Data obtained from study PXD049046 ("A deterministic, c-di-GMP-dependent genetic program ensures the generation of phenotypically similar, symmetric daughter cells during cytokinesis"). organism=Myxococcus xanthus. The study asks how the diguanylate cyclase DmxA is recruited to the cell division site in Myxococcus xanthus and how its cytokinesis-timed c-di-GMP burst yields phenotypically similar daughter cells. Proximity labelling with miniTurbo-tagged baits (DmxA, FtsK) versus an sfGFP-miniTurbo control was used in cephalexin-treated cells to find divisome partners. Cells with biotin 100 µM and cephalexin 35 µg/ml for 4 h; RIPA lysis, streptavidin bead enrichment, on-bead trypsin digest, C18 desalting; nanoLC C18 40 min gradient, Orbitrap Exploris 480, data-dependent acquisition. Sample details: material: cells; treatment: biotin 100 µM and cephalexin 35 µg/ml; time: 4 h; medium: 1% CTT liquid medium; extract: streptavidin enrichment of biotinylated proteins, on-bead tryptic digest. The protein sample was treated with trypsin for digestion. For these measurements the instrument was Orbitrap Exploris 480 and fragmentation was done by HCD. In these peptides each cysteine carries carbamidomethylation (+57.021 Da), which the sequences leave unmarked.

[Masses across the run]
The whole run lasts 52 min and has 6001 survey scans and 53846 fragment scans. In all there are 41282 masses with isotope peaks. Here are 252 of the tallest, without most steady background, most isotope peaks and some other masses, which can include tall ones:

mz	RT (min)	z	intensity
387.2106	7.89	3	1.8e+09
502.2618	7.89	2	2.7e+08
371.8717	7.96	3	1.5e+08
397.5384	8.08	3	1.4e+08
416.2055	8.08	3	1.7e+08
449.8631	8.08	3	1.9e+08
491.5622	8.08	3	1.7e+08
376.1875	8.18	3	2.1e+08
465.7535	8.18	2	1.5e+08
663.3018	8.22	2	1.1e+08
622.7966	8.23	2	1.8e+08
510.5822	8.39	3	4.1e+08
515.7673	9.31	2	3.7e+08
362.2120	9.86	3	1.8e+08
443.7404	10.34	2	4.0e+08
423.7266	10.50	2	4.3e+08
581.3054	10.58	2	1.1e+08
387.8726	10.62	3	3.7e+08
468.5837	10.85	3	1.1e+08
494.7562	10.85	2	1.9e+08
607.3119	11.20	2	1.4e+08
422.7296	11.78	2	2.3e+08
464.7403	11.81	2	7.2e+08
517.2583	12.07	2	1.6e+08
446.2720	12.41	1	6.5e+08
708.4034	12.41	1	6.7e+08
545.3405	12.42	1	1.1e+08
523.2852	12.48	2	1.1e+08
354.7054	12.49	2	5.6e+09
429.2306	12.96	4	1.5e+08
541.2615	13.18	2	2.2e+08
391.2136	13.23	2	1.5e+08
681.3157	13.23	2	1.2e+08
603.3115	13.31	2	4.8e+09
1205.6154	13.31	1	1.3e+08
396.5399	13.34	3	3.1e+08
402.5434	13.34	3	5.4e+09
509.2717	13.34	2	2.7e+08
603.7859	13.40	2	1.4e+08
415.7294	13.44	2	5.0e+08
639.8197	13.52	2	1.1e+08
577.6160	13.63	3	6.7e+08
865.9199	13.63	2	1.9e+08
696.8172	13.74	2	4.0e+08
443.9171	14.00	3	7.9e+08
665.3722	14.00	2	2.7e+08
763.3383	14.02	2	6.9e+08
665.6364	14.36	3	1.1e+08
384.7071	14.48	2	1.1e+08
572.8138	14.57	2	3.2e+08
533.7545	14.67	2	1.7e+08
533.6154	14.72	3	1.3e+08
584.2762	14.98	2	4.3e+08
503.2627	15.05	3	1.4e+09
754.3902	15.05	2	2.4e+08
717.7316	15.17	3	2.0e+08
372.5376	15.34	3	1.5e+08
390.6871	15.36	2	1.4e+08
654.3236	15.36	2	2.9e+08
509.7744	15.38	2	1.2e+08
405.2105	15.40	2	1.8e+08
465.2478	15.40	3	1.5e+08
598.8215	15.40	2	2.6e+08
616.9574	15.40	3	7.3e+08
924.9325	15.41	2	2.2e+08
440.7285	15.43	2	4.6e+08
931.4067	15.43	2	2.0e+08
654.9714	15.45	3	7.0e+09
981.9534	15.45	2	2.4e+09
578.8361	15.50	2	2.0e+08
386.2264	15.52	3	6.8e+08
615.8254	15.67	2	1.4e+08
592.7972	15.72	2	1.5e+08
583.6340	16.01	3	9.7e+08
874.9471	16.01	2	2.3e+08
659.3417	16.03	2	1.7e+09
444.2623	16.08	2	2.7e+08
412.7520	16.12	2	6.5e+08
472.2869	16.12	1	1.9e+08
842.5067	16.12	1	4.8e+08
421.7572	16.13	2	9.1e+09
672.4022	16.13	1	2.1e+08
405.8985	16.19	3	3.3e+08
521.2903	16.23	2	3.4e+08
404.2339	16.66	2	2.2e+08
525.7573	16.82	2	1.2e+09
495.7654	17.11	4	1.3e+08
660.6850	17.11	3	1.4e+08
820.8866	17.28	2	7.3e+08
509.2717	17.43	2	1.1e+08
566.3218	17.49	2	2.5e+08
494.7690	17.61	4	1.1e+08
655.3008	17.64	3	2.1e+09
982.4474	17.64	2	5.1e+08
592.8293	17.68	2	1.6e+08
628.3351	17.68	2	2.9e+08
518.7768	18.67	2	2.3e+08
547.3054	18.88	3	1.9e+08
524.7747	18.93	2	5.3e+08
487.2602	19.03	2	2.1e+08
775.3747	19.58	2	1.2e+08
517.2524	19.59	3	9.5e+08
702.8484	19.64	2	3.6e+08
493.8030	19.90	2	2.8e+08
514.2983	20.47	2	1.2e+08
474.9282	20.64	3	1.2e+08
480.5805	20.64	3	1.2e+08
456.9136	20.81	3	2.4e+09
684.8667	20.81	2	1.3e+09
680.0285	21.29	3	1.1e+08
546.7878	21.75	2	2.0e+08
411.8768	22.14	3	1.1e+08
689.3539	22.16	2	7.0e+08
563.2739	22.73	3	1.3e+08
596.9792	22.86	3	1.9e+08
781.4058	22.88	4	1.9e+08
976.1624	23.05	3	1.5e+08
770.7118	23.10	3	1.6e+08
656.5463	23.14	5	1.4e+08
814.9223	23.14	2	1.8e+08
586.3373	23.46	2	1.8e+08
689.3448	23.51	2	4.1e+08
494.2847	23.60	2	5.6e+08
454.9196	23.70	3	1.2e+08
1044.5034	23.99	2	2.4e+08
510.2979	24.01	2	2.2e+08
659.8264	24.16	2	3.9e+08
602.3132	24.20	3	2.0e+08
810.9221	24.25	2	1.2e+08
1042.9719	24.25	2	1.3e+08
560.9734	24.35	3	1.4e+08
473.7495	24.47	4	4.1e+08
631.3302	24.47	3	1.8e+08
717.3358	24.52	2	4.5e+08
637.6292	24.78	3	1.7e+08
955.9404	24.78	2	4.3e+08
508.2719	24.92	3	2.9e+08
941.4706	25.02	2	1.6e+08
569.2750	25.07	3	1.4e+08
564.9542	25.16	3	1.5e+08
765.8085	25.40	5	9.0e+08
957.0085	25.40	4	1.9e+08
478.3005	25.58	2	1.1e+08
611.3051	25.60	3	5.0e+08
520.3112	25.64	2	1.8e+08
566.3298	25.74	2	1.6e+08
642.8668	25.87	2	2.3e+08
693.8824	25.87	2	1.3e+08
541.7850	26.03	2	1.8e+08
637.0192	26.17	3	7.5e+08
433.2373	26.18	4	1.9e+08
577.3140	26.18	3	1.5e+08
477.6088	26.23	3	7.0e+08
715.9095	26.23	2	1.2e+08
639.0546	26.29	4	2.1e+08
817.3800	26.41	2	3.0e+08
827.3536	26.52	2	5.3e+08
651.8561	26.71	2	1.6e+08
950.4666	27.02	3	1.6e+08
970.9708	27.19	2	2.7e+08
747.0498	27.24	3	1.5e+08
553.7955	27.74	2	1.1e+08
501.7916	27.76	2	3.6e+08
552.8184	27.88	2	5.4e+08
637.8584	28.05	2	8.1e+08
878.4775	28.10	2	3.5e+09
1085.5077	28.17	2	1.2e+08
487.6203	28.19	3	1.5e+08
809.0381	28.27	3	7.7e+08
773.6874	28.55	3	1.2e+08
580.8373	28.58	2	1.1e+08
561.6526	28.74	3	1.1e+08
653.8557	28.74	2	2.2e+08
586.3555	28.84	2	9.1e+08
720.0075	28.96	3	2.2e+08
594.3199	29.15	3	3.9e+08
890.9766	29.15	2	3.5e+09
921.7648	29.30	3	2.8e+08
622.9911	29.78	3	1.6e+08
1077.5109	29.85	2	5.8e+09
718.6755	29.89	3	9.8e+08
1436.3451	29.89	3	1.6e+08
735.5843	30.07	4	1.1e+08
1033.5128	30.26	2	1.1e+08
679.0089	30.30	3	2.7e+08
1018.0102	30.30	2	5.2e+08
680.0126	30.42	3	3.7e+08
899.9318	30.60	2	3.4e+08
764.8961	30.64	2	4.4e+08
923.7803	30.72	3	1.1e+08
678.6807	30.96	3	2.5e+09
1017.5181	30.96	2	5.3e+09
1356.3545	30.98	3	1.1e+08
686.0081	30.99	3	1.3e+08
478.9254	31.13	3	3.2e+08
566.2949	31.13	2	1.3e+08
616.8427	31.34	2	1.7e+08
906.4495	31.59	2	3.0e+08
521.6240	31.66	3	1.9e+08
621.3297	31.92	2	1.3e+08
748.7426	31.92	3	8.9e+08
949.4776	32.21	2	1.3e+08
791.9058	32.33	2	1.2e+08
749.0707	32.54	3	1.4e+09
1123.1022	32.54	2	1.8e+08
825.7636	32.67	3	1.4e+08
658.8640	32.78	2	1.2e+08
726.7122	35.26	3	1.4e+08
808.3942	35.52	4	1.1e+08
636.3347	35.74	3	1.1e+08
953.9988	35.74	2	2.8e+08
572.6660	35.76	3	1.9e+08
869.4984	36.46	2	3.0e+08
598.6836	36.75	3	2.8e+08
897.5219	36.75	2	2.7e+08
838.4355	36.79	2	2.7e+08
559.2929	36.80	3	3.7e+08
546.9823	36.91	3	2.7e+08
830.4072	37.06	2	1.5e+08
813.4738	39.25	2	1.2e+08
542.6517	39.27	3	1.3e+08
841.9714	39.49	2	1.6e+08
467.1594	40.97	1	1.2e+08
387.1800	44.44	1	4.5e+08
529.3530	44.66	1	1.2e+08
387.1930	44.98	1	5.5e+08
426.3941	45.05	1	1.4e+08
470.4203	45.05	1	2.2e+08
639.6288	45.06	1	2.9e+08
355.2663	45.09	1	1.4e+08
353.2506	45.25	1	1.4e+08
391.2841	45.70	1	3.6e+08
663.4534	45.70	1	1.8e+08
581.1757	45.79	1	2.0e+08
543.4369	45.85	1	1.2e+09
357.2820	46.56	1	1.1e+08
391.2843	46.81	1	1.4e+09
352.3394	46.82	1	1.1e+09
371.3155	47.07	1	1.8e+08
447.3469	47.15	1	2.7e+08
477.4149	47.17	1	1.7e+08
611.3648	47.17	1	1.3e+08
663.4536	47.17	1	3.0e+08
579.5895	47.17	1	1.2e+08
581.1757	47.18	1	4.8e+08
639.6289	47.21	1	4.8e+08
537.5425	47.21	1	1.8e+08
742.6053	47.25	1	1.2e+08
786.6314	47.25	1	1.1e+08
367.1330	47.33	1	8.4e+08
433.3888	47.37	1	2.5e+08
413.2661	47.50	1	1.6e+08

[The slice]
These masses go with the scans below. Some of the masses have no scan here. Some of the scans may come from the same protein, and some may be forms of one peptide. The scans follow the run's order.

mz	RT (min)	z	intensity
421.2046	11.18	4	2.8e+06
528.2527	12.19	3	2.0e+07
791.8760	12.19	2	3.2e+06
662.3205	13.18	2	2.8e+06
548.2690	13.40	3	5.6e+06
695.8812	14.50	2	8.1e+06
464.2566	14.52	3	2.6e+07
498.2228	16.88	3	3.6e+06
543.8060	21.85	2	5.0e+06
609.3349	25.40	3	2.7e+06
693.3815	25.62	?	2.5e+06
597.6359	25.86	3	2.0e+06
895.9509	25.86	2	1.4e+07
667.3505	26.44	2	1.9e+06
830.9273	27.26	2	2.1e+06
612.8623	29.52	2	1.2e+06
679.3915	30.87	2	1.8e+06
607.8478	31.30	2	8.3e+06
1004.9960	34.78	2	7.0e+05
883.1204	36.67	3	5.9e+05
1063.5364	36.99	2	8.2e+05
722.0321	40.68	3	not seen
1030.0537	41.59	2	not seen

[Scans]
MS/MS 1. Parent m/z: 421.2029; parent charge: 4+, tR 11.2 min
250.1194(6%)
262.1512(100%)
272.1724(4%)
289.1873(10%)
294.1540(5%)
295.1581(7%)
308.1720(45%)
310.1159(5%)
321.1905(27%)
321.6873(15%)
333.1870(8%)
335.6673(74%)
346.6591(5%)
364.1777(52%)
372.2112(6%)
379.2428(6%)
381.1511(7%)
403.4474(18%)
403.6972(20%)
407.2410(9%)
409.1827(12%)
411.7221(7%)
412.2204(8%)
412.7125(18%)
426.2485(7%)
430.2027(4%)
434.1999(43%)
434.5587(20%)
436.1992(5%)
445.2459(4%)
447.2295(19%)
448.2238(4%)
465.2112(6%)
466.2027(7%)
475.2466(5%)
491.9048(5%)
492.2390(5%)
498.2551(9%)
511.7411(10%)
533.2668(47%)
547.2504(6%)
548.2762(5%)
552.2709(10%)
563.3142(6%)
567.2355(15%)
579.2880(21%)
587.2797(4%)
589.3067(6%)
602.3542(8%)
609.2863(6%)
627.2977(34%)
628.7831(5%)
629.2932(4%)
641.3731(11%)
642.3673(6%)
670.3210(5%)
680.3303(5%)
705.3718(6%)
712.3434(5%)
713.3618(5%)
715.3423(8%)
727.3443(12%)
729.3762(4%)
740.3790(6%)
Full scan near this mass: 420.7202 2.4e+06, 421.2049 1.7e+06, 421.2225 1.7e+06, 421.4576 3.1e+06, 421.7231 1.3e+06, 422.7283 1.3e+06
Peak identities:
289.1873 y3
426.2485 y4
589.3067 y5
295.1581 y5++
434.5587 y11+++
491.9048 y13+++
403.4474 y14++++
381.1511 b4
547.2504 b10++
628.7831 b11++
465.2112 b12+++
403.6972 y14++++ isotope
492.2390 y13+++ isotope
Candidates:
1) AHGDLRENAEYHAAK (0.85)
Protein: Transcription elongation factor GreA (greA, Q1D6X1)

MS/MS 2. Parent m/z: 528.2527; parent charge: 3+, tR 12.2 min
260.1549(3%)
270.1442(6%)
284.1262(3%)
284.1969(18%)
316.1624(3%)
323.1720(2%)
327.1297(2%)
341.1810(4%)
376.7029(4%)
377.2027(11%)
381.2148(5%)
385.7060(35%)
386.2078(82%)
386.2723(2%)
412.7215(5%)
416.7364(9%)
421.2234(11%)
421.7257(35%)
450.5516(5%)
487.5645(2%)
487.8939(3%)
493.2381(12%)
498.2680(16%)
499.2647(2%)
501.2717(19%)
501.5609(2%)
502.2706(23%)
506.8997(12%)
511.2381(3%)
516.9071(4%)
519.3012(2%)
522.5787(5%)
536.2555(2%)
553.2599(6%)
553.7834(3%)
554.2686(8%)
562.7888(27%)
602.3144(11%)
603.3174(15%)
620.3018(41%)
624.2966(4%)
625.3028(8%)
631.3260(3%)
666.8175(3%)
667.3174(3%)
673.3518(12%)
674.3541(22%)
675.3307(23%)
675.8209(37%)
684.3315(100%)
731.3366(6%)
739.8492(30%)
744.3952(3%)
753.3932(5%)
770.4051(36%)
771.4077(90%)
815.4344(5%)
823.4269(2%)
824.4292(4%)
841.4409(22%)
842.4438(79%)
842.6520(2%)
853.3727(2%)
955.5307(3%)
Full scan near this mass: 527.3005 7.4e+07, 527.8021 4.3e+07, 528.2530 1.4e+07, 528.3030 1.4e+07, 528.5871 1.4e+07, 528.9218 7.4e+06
Peak identities:
519.3012 y4
260.1549 y4++
381.2148 y6++
416.7364 y7++
498.2680 y8++
562.7888 y9++
620.3018 y10++
684.3315 y11++
502.2706 y4-NH3
744.3952 y6-NH3
815.4344 y7-NH3
553.7834 y9-H2O++
675.3307 y11-H2O++
675.8209 y11-NH3++
739.8492 y12-NH3++
327.1297 b3-NH3
316.1624 a3
522.5787 parent-NH3+++
Candidates:
1) SQQDEYALESTRR (0.99)
Protein: acetyl-CoA C-acetyltransferase (MXAN_3791, Q1D5V0)
Likely interfering peptide: VIAPATPADAK, charge 2, m/z 527.30; its peaks: b3 284.1969, y6 602.3144, y7 673.3518, y8 770.4051, y9 841.4409

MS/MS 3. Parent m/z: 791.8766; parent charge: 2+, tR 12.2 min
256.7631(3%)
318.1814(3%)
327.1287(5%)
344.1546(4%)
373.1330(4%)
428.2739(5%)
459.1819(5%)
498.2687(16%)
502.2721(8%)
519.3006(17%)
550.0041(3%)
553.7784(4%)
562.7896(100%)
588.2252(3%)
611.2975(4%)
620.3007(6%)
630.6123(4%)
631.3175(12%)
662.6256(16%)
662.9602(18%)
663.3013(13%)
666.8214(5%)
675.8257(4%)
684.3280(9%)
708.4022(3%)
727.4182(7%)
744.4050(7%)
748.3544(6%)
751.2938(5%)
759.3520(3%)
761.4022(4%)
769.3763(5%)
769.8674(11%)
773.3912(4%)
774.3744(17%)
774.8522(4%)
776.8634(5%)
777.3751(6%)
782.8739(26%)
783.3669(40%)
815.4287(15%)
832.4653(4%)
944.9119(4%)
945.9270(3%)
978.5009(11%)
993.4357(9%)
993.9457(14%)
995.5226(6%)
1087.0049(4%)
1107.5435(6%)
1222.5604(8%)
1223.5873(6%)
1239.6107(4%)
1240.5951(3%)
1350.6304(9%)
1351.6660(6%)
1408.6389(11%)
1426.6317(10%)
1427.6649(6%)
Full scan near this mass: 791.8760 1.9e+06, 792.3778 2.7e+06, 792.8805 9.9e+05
Same neutral mass as scan 2, at another charge and at about the same time. Recurring here: that scan's y4, y8++, y9++, y10++ and y11++.
Peak identities:
519.3006 y4
832.4653 y7
995.5226 y8
498.2687 y8++
562.7896 y9++
1239.6107 y10
620.3007 y10++
684.3280 y11++
748.3544 y12++
344.1546 b3
459.1819 b4
588.2252 b5
751.2938 b6
1408.6389 b12
502.2721 y4-NH3
631.3175 y5-NH3
744.4050 y6-NH3
815.4287 y7-NH3
978.5009 y8-NH3
1107.5435 y9-NH3
553.7784 y9-H2O++
1222.5604 y10-NH3
611.2975 y10-H2O++
1350.6304 y11-NH3
675.8257 y11-NH3++
327.1287 b3-NH3
782.8739 parent-H2O++
783.3669 parent-NH3++
373.1330 internal-QDE
Candidates:
1) SQQDEYALESTRR (0.99)
Protein: acetyl-CoA C-acetyltransferase (MXAN_3791, Q1D5V0)

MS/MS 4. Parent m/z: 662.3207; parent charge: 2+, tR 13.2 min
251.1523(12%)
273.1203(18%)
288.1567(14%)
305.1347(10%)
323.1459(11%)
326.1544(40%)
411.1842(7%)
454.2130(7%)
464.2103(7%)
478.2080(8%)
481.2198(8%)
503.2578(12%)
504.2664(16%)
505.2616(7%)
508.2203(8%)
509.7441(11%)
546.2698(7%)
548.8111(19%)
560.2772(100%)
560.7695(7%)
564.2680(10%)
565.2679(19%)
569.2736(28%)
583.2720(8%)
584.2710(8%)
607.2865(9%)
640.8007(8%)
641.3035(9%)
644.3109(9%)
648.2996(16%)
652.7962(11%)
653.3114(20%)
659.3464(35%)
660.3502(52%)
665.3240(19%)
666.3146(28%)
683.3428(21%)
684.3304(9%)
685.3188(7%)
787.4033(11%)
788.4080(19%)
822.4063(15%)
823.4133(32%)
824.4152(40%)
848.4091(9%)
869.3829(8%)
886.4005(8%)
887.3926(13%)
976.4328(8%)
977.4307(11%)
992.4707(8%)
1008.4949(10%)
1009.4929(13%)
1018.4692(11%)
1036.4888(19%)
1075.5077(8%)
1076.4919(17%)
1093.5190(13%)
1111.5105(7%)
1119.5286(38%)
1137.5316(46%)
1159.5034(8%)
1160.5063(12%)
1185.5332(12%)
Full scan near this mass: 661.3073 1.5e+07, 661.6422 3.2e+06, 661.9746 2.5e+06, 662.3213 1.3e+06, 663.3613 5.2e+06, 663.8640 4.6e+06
Peak identities:
644.3109 y6
976.4328 y9
273.1203 y2-NH3
653.3114 parent-H2O++
Candidates:
1) LFSFQGPGAEDR (0.45)
Protein: Lipoprotein (BHS09_05465, A0AAE6G7D5), if the peptide is right

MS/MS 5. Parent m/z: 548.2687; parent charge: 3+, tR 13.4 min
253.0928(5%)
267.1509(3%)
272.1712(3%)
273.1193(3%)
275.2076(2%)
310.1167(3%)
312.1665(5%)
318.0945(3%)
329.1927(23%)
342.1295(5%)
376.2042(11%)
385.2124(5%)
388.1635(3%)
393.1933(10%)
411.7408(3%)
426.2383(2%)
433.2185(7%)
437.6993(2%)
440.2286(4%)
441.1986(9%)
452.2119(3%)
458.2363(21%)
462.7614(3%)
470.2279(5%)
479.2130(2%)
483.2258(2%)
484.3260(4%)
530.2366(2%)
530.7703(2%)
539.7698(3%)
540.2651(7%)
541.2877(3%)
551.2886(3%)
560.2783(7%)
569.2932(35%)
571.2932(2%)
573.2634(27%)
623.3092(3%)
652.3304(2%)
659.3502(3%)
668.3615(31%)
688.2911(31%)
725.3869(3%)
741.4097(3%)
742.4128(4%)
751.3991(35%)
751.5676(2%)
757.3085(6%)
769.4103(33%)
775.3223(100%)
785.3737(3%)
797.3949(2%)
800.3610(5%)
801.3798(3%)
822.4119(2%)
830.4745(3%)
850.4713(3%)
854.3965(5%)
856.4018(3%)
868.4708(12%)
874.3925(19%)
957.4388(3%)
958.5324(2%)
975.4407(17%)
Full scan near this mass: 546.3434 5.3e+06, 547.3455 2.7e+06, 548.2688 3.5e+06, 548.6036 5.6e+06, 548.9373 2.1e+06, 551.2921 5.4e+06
Peak identities:
272.1712 y2
329.1927 y3
458.2363 y4
573.2634 y5
688.2911 y6
775.3223 y7
388.1635 y7++
874.3925 y8
437.6993 y8++
975.4407 y9
470.2279 b4
569.2932 b5
668.3615 b6
769.4103 b7
385.2124 b7++
868.4708 b8
312.1665 y3-NH3
440.2286 y4-H2O
757.3085 y7-H2O
479.2130 y9-H2O++
452.2119 b4-H2O
551.2886 b5-H2O
751.3991 b7-H2O
376.2042 b7-H2O++
850.4713 b8-H2O
741.4097 a7
318.0945 internal-SDD
342.1295 internal-PED
441.1986 internal-PEDV
540.2651 internal-PEDVV
Candidates:
1) KPEDVVTVSDDEGPR (0.99)
Protein: acetyl-CoA C-acetyltransferase (MXAN_3791, Q1D5V0)

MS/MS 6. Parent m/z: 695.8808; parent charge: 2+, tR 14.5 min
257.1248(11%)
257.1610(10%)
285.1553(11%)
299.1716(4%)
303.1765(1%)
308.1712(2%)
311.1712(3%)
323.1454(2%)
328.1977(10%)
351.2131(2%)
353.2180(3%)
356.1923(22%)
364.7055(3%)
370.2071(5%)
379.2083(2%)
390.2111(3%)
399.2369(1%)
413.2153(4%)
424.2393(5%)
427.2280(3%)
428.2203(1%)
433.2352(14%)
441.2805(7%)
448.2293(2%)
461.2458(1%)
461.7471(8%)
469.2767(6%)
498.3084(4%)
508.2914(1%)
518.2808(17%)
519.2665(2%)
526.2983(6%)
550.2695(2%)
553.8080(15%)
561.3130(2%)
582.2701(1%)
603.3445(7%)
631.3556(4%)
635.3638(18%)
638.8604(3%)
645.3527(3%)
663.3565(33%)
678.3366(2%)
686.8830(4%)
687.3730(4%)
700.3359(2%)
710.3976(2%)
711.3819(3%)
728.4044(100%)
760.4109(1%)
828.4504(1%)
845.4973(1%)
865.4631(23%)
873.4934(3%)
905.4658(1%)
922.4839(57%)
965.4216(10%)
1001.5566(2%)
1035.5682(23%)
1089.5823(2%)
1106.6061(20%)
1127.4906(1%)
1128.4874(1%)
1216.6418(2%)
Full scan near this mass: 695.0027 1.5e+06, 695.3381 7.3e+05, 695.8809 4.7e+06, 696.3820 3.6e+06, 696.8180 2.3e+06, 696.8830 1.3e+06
Peak identities:
303.1765 y3
390.2111 y4
461.2458 y5
631.3556 y7
728.4044 y8
364.7055 y8++
865.4631 y9
433.2352 y9++
922.4839 y10
461.7471 y10++
1035.5682 y11
1106.6061 y12
553.8080 y12++
603.3445 y13++
638.8604 y14++
285.1553 b4
356.1923 b5
469.2767 b6
526.2983 b7
663.3565 b8
760.4109 b9
873.4934 b10
1001.5566 b12
1216.6418 b15
710.3976 y8-H2O
711.3819 y8-NH3
905.4658 y10-NH3
1089.5823 y12-NH3
508.2914 b7-H2O
645.3527 b8-H2O
257.1610 a4
328.1977 a5
441.2805 a6
635.3638 a8
845.4973 a10
687.3730 parent-NH3++
299.1716 internal-GAVA
308.1712 internal-LGH
379.2083 internal-ALGH
Candidates:
1) GGAVALGHPIGASGAR (0.99)
Protein: acetyl-CoA C-acetyltransferase (MXAN_3791, Q1D5V0)

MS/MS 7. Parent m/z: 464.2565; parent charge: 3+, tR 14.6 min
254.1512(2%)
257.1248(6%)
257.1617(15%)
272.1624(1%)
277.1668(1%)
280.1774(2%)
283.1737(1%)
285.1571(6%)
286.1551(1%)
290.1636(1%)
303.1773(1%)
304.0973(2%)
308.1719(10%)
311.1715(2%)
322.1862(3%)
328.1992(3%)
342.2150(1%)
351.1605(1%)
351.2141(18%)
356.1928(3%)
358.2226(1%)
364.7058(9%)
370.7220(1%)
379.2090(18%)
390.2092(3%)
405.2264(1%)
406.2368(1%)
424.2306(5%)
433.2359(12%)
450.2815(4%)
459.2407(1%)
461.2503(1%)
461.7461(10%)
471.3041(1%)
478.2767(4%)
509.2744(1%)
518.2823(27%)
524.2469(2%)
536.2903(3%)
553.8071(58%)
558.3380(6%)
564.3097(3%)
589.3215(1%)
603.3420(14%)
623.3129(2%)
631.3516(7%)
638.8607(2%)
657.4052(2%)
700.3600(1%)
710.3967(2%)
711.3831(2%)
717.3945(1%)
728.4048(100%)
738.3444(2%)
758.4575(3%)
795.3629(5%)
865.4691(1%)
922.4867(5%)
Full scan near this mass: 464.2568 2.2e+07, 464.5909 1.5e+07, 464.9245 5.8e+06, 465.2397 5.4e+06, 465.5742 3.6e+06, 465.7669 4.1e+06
Same neutral mass as scan 6, at another charge and at about the same time. The peaks in common include that scan's y8++, y9, y9++, y10, y10++, y12++, y13++ and y14++.
Peak identities:
303.1773 y3
390.2092 y4
461.2503 y5
631.3516 y7
728.4048 y8
364.7058 y8++
865.4691 y9
433.2359 y9++
922.4867 y10
461.7461 y10++
553.8071 y12++
603.3420 y13++
638.8607 y14++
285.1571 b4
356.1928 b5
710.3967 y8-H2O
711.3831 y8-NH3
424.2306 y9-H2O++
257.1617 a4
328.1992 a5
308.1719 internal-LGH
379.2090 internal-ALGH
405.2264 internal-LGHP
Candidates:
1) GGAVALGHPIGASGAR (0.99)
Protein: acetyl-CoA C-acetyltransferase (MXAN_3791, Q1D5V0)
Likely interfering peptide: MGDVSDFR, charge 2, m/z 463.71; its peaks: b3 304.0973, y2 322.1862, y4 524.2469, y5 623.3129, y6 738.3444, y7 795.3629

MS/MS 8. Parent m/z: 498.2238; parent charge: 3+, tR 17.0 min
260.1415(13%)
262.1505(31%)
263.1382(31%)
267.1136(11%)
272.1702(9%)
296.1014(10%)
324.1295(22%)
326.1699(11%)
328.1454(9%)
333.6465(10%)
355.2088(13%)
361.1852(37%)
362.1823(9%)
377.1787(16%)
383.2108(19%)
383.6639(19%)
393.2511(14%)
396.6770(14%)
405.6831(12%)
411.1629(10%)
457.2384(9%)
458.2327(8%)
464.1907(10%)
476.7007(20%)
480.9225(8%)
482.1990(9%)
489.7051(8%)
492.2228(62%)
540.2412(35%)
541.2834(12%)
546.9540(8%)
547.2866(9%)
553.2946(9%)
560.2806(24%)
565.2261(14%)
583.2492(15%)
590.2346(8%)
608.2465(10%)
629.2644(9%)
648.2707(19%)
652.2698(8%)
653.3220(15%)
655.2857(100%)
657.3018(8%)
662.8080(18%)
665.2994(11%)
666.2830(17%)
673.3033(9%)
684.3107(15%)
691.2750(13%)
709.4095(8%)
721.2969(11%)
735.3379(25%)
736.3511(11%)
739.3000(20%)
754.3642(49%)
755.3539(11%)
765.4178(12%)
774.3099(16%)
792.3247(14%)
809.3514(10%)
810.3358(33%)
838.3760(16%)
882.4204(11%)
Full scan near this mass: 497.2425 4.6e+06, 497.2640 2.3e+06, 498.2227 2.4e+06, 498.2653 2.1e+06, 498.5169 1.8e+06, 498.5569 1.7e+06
Peak identities:
361.1852 y3
492.2228 y4
655.2857 y5
328.1454 y5++
754.3642 y6
260.1415 b2
652.2698 b6
739.3000 b7
838.3760 b8
736.3511 y6-H2O
608.2465 y11-H2O++
721.2969 b7-H2O
Candidates:
1) MKDGGYSVYMEGR (0.99)
Protein: Lipoprotein (MXAN_7333, Q1CVX7)

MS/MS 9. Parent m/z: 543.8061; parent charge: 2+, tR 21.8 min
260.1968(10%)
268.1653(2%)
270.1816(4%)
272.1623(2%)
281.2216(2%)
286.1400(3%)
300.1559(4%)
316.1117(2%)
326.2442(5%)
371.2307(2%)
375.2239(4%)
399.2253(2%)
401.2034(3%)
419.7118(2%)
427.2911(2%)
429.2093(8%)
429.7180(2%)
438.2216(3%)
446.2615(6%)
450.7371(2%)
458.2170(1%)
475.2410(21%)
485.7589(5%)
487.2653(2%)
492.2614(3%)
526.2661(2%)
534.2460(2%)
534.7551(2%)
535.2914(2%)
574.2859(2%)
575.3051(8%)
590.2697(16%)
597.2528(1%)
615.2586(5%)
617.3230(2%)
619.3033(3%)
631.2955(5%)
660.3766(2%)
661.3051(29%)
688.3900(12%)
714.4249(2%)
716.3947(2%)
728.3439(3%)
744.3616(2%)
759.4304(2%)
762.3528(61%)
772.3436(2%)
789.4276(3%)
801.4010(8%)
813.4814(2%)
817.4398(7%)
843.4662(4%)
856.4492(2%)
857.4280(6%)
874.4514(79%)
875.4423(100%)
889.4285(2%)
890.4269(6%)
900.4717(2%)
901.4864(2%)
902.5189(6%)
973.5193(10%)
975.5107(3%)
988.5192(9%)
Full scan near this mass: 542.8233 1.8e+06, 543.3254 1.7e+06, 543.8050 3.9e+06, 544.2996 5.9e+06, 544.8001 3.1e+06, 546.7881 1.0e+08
Peak identities:
260.1968 y2
375.2239 y3
446.2615 y4
575.3051 y5
688.3900 y6
817.4398 y7
874.4514 y8
973.5193 y9
487.2653 y9++
270.1816 b3
399.2253 b4
856.4492 y8-H2O
857.4280 y8-NH3
371.2307 a4
535.2914 parent-NH3++
286.1400 internal-VGE
300.1559 internal-GEI
316.1117 internal-EAD
Candidates:
1) LVGEIEADLK (0.99)
Protein: Transcription elongation factor GreA (greA, Q1D6X1)

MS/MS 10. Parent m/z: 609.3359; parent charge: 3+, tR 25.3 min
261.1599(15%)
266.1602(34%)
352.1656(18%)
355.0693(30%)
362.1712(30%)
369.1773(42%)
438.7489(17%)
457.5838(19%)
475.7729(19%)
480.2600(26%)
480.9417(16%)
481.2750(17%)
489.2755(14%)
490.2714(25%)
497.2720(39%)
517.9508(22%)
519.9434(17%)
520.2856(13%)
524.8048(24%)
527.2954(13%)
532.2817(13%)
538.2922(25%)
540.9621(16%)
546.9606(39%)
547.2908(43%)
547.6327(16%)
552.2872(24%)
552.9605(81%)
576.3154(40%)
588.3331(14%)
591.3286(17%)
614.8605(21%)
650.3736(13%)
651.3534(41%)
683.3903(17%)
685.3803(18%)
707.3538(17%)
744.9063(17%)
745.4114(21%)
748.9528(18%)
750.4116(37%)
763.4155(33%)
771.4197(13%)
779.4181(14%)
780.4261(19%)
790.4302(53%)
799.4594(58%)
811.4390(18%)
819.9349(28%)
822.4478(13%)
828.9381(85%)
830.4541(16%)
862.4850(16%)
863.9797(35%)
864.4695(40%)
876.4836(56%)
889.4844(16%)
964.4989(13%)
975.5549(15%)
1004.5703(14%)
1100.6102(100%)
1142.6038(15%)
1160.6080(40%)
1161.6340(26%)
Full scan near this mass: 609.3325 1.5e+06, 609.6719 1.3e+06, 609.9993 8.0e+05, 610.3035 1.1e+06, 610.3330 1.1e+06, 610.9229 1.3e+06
Peak identities:
552.2872 y4
651.3534 y5
750.4116 y6
1100.6102 y10
614.8605 y11++
683.3903 y12++
790.4302 y14++
527.2954 y14+++
863.9797 y15++
576.3154 y15+++
362.1712 b3
588.3331 b11++
480.2600 b9-H2O++
352.1656 internal-DVH
Candidates:
1) VFDVHKPGPVVVETFR (0.99)
Protein: Lipoprotein (MXAN_7333, Q1CVX7)

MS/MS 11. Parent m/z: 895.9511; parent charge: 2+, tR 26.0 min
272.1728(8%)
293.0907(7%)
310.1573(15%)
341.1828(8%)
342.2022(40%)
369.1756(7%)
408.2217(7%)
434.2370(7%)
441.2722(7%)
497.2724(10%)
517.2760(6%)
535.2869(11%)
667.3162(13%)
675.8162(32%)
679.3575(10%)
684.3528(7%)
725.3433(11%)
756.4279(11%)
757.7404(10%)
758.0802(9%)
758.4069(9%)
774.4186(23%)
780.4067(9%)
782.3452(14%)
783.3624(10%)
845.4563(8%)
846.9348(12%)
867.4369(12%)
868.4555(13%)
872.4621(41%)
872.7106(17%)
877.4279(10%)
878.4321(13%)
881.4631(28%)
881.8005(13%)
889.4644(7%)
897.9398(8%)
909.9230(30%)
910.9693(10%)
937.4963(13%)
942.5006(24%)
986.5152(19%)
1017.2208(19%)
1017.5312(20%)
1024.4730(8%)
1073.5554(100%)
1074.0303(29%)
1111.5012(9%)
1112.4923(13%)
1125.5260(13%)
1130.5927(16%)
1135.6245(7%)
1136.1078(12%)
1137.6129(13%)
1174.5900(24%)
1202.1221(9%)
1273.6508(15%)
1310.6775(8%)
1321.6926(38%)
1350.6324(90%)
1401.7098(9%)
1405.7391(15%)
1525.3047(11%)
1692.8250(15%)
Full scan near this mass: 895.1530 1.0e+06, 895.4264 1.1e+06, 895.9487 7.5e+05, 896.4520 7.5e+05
Peak identities:
272.1728 y2
679.3575 y5
780.4067 y6
1024.4730 y8
1125.5260 y9
1350.6324 y11
675.8162 y11++
725.3433 y12++
342.2022 b3
441.2722 b4
877.4279 y7-H2O
667.3162 y11-NH3++
Candidates:
1) VLEVPQTEDTPFYPR (0.99)
Protein: GDP-mannose 4,6-dehydratase (gmd, A0A4Y6CHP8)

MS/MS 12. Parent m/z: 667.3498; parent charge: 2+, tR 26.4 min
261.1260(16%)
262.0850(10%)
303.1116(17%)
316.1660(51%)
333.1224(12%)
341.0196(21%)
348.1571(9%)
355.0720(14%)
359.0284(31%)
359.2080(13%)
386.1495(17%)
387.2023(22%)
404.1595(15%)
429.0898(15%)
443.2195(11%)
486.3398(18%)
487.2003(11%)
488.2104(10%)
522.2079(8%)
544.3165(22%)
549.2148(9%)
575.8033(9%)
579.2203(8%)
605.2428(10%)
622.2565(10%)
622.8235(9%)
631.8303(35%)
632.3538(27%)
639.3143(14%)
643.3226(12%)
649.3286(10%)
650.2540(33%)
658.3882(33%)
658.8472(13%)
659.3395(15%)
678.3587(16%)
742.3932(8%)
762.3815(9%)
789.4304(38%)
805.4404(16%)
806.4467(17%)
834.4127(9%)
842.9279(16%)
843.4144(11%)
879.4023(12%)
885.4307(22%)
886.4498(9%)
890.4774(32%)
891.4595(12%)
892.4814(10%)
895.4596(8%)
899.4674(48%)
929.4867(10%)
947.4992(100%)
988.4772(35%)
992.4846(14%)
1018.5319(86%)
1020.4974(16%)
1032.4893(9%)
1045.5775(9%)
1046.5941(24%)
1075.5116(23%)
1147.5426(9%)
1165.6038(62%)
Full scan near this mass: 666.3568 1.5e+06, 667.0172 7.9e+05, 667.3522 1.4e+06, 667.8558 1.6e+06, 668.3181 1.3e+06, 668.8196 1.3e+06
Peak identities:
486.3398 y4
658.3882 y6
789.4304 y7
890.4774 y8
947.4992 y9
1018.5319 y10
1165.6038 y11
631.8303 y12++
316.1660 b3
387.2023 b4
929.4867 y9-H2O
622.8235 y12-H2O++
359.2080 a4
Candidates:
1) APFAGTMGDVLVR (0.99)
Protein: Efflux transporter, HAE1 family, MFP subunit (MXAN_5031, Q1D2D7)
Likely interfering peptide: M(+15.99)LSPEDMVELR, charge 2, m/z 668.32; its peaks: b2 261.1260, b3 348.1571, y6 762.3815, y8 988.4772, y9 1075.5116

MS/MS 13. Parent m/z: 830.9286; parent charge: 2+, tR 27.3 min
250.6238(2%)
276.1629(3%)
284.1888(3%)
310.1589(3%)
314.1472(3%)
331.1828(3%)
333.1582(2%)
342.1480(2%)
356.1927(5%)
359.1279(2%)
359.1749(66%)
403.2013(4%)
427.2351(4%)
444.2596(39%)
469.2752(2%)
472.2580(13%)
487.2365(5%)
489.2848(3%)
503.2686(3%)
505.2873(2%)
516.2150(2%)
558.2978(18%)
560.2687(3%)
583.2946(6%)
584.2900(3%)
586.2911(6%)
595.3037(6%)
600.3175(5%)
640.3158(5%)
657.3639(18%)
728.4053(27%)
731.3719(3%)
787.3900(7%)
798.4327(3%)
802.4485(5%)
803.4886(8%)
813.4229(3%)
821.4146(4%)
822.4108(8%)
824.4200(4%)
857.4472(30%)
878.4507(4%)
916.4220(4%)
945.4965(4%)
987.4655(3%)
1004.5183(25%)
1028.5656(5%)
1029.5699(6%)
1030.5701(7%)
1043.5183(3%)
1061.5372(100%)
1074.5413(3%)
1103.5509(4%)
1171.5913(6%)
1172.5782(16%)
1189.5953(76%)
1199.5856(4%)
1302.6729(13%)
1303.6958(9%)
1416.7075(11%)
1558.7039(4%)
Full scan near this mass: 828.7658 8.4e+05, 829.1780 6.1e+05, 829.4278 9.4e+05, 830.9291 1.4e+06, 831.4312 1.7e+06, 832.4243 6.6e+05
Peak identities:
276.1629 y2
444.2596 y4
558.2978 y5
657.3639 y6
728.4053 y7
857.4472 y8
1004.5183 y9
1061.5372 y10
1189.5953 y11
595.3037 y11++
1302.6729 y12
1416.7075 y13
359.1749 b3
472.2580 b4
600.3175 b5
1103.5509 b10
427.2351 y4-NH3
356.1927 y7-NH3++
1043.5183 y10-H2O
1171.5913 y11-H2O
1172.5782 y11-NH3
586.2911 y11-H2O++
342.1480 b3-NH3
583.2946 b5-NH3
640.3158 b6-NH3
787.3900 b7-NH3
916.4220 b8-NH3
987.4655 b9-NH3
1199.5856 b11-H2O
331.1828 a3
822.4108 parent-NH3++
333.1582 internal-QGF
487.2365 internal-MNIQ
Candidates:
1) LMNIQGFEAVNPATR (0.99)
Protein: EscV/YscV/HrcV family type III secretion system export apparatus protein (BHS09_11820, A0AAE6KRY6)

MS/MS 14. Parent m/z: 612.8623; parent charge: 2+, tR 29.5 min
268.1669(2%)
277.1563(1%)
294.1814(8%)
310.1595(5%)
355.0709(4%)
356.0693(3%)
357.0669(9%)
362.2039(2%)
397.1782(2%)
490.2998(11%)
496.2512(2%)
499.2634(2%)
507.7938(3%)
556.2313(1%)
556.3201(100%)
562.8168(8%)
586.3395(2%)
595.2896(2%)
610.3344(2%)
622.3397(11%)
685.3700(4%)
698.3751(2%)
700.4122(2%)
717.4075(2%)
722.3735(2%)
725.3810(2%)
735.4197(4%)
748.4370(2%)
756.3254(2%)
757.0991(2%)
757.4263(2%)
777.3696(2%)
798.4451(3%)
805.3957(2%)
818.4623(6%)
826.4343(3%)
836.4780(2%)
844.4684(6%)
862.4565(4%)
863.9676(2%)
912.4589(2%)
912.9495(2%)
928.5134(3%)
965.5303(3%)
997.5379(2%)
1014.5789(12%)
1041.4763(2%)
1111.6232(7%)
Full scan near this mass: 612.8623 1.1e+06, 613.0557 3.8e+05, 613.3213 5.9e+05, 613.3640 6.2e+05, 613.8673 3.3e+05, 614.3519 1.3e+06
Peak identities:
294.1814 y2
490.2998 y4
844.4684 y5
1014.5789 y7
507.7938 y7++
1111.6232 y8
556.3201 y8++
268.1669 b3
735.4197 b5
277.1563 y2-NH3
997.5379 y7-NH3
717.4075 b5-H2O
622.3397 internal-PGLK(+226.08)
818.4623 internal-PGLK(+226.08)PV
Candidates:
1) IPGLK(+226.08)PVFK (0.90)
Protein: acetyl-CoA C-acetyltransferase (MXAN_3791, Q1D5V0)

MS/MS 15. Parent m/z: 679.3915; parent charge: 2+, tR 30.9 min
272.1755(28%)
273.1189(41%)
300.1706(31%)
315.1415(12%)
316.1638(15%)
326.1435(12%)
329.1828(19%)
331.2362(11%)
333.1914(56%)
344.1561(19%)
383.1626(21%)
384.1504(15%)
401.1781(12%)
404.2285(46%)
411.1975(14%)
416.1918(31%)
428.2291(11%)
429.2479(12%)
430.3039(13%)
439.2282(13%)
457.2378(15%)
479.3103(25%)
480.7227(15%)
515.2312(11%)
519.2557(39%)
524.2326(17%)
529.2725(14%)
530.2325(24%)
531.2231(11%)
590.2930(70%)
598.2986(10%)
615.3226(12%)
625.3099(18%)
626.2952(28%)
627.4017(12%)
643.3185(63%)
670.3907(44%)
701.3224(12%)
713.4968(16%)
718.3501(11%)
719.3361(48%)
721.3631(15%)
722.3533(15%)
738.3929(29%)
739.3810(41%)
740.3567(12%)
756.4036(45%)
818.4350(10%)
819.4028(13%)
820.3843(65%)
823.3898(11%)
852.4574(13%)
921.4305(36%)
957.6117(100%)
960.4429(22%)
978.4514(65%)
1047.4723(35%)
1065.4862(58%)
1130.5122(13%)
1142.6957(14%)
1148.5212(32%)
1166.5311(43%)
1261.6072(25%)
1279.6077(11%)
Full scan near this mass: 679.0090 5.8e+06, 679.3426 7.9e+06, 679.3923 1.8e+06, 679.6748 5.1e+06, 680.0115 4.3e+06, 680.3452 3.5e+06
Peak identities:
331.2362 y3
430.3039 y4
713.4968 y7
957.6117 y9
479.3103 y9++
1142.6957 y11
273.1189 b3
401.1781 b4
383.1626 b4-H2O
384.1504 b4-NH3
670.3907 parent-H2O++
Candidates:
1) QSGQPFALVVLAK (0.90)
Protein: Efflux transporter, HAE1 family, MFP subunit (MXAN_5031, Q1D2D7)
Likely interfering peptide: INTQWLLTSGTTEANAWK, charge 3, m/z 678.68; its peaks: b3 329.1828, y2 333.1914, y3 404.2285, b4 457.2378, b5 643.3185, y6 718.3501, b6 756.4036, y7 819.4028

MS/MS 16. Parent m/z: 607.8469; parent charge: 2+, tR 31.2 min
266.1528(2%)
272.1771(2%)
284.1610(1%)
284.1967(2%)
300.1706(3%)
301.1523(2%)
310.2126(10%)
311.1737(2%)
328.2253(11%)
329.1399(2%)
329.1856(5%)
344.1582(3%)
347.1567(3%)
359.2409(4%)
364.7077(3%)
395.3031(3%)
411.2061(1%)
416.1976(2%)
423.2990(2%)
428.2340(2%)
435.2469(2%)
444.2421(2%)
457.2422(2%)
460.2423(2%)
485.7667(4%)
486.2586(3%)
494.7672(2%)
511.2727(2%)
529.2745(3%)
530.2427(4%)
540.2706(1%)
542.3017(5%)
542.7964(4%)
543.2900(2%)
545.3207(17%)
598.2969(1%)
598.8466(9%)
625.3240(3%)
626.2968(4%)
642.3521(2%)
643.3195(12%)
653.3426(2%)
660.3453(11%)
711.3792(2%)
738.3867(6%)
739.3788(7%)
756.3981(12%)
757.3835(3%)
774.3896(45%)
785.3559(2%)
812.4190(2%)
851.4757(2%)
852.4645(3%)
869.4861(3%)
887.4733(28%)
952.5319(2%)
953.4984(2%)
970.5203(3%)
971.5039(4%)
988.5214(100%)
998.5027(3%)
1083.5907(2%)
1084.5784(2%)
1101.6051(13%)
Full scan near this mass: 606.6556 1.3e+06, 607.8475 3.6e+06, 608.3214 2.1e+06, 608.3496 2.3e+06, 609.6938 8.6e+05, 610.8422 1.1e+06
Peak identities:
359.2409 y3
545.3207 y4
660.3453 y5
774.3896 y6
887.4733 y7
444.2421 y7++
988.5214 y8
494.7672 y8++
1101.6051 y9
328.2253 b3
643.3195 y5-NH3
970.5203 y8-H2O
971.5039 y8-NH3
1083.5907 y9-H2O
1084.5784 y9-NH3
542.3017 y9-H2O++
542.7964 y9-NH3++
310.2126 b3-H2O
423.2990 b4-H2O
598.8466 parent-H2O++
272.1771 internal-WI-CO
300.1706 internal-WI
Candidates:
1) ILTLNDWIAR (0.99)
Protein: Transcription elongation factor GreA (greA, Q1D6X1)

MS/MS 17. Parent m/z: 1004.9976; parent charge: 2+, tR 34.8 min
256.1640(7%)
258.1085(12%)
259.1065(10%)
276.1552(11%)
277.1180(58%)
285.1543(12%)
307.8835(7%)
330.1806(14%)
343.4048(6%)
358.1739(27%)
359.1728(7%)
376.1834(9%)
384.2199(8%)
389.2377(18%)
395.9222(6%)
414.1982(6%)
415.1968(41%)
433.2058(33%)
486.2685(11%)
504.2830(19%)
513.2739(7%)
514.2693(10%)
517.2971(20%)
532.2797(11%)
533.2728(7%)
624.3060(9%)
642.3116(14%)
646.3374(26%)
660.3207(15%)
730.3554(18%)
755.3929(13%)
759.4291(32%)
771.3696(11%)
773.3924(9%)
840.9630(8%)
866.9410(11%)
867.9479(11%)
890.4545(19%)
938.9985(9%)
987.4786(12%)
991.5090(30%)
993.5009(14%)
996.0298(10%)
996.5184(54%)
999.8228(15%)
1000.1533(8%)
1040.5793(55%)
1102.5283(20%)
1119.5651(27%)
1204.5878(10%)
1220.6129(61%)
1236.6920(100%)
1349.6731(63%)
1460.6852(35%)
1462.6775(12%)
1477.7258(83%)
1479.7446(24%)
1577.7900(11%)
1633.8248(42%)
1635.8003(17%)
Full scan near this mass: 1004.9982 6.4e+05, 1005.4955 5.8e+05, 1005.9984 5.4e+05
Peak identities:
276.1552 y2
389.2377 y3
517.2971 y4
646.3374 y5
759.4291 y6
890.4545 y7
991.5090 y8
1119.5651 y9
1220.6129 y10
1349.6731 y11
1477.7258 y12
1633.8248 y14
866.9410 y15++
277.1180 b2
376.1834 b3
433.2058 b4
532.2797 b5
1102.5283 y9-NH3
1460.6852 y12-NH3
730.3554 y12-H2O++
259.1065 b2-H2O
358.1739 b3-H2O
415.1968 b4-H2O
514.2693 b5-H2O
771.3696 b7-H2O
504.2830 a5
256.1640 internal-VGV
258.1085 internal-QE
285.1543 internal-GVQ
414.1982 internal-GVQE
Candidates:
1) EFVGVQETQTMLEQLEK (0.99)
Protein: EscV/YscV/HrcV family type III secretion system export apparatus protein (BHS09_11820, A0AAE6KRY6)

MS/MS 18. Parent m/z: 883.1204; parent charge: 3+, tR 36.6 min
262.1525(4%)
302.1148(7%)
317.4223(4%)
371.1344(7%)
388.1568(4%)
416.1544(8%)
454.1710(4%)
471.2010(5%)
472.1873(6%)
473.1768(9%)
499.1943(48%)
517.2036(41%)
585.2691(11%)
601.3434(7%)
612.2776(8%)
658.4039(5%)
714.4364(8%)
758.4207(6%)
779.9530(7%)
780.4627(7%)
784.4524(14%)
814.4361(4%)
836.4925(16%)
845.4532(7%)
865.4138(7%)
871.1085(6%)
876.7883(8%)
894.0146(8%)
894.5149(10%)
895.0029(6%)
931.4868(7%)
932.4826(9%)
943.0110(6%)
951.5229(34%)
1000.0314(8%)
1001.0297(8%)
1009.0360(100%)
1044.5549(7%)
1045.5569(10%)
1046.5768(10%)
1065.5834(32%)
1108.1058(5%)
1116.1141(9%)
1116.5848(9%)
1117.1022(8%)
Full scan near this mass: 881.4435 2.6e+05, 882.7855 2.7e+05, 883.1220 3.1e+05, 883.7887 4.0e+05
Peak identities: no assignments
Candidates: unknown

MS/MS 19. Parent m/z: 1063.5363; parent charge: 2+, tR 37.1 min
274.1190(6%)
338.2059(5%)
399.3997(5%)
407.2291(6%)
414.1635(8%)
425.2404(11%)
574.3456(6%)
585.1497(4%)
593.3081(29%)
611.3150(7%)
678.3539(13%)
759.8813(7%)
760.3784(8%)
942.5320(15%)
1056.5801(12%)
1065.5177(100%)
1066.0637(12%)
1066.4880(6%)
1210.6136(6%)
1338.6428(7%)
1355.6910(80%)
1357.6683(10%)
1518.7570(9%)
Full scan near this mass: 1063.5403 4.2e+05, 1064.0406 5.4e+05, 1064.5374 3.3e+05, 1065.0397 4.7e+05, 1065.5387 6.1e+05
Peak identities: no assignments
Candidates: unidentified

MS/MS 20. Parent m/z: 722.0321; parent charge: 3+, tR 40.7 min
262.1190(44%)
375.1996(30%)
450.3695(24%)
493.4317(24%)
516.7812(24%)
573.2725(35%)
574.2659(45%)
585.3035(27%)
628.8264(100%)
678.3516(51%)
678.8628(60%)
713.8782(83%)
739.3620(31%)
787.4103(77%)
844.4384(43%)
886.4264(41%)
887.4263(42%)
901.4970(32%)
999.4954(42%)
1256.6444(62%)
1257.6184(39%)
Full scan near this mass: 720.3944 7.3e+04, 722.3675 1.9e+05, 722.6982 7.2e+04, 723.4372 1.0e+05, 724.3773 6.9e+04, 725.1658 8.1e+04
Peak identities:
739.3620 y6
886.4264 y7
999.4954 y8
585.3035 y10++
1256.6444 y11
628.8264 y11++
678.3516 y12++
713.8782 y13++
787.4103 y14++
573.2725 b5-H2O
262.1190 internal-FN
887.4263 y7 isotope
Candidates:
1) ESFNLFAVSGILFNHESPR (0.90)
Protein: GDP-mannose 4,6-dehydratase (gmd, A0A4Y6CHP8)

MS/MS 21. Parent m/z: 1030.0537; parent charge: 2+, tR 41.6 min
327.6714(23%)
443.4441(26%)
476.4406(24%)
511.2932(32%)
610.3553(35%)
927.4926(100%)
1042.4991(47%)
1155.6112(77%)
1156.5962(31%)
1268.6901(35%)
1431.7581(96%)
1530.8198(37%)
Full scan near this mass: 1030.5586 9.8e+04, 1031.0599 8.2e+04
Peak identities:
927.4926 y8
1155.6112 y10
1268.6901 y11
1431.7581 y12
1530.8198 y13
511.2932 b6-H2O
610.3553 b7-H2O
Candidates:
1) GTGTLVVYLLDPNIEDAIR (0.90)
Protein: EscV/YscV/HrcV family type III secretion system export apparatus protein (BHS09_11820, A0AAE6KRY6)

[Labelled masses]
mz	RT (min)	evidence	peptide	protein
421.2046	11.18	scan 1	AHGDLRENAEYHAAK	greA
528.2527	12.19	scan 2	SQQDEYALESTRR	acetyl-CoA C-acetyltransferase (Q1D5V0)
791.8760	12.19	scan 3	SQQDEYALESTRR	acetyl-CoA C-acetyltransferase (Q1D5V0)
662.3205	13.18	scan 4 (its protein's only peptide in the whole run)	LFSFQGPGAEDR (only a guess)	Lipoprotein (A0AAE6G7D5), if the peptide is right (rests on one peptide)
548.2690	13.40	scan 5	KPEDVVTVSDDEGPR	acetyl-CoA C-acetyltransferase (Q1D5V0)
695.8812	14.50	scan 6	GGAVALGHPIGASGAR	acetyl-CoA C-acetyltransferase (Q1D5V0)
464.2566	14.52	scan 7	GGAVALGHPIGASGAR	acetyl-CoA C-acetyltransferase (Q1D5V0)
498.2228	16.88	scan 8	MKDGGYSVYMEGR	Lipoprotein (Q1CVX7)
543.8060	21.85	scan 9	LVGEIEADLK	greA
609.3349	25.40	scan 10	VFDVHKPGPVVVETFR	Lipoprotein (Q1CVX7)
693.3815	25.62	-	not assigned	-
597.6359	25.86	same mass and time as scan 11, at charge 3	VLEVPQTEDTPFYPR	gmd
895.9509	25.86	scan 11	VLEVPQTEDTPFYPR	gmd
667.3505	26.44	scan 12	APFAGTMGDVLVR	Efflux transporter, HAE1 family, MFP subunit (Q1D2D7)
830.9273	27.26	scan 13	LMNIQGFEAVNPATR	EscV/YscV/HrcV family type III secretion system export apparatus protein (A0AAE6KRY6)
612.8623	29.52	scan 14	IPGLK(+226.08)PVFK	acetyl-CoA C-acetyltransferase (Q1D5V0)
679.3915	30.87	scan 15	QSGQPFALVVLAK	Efflux transporter, HAE1 family, MFP subunit (Q1D2D7)
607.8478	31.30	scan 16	ILTLNDWIAR	greA
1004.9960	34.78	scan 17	EFVGVQETQTMLEQLEK	EscV/YscV/HrcV family type III secretion system export apparatus protein (A0AAE6KRY6)
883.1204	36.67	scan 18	not assigned	-
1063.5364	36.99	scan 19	not assigned	-
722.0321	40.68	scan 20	ESFNLFAVSGILFNHESPR	gmd
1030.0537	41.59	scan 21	GTGTLVVYLLDPNIEDAIR	EscV/YscV/HrcV family type III secretion system export apparatus protein (A0AAE6KRY6)

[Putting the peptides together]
- Scans 1, 9 and 16: 3 peptides of Transcription elongation factor GreA (greA, Q1D6X1). These scans cover residues 42-56, 66-75 and 110-119 of its 172 residues.
- Scans 2, 3, 5, 6, 7 and 14: 4 peptides of acetyl-CoA C-acetyltransferase (MXAN_3791, Q1D5V0). These scans cover residues 174-186, 209-223, 230-238 and 343-358 of its 393 residues.
- Scans 8 and 10: 2 peptides of Lipoprotein (MXAN_7333, Q1CVX7). These scans cover residues 89-104 and 137-149 of its 286 residues.
- Scans 11 and 20: 2 peptides of GDP-mannose 4,6-dehydratase (gmd, A0A4Y6CHP8). These scans cover residues 132-146 and 165-183 of its 324 residues.
- Scans 12 and 15: 2 peptides of Efflux transporter, HAE1 family, MFP subunit (MXAN_5031, Q1D2D7). These scans cover residues 166-178 and 287-299 of its 377 residues.
- Scans 13, 17 and 21: 3 peptides of EscV/YscV/HrcV family type III secretion system export apparatus protein (BHS09_11820, A0AAE6KRY6). These scans cover residues 455-469, 511-527 and 602-620 of its 707 residues.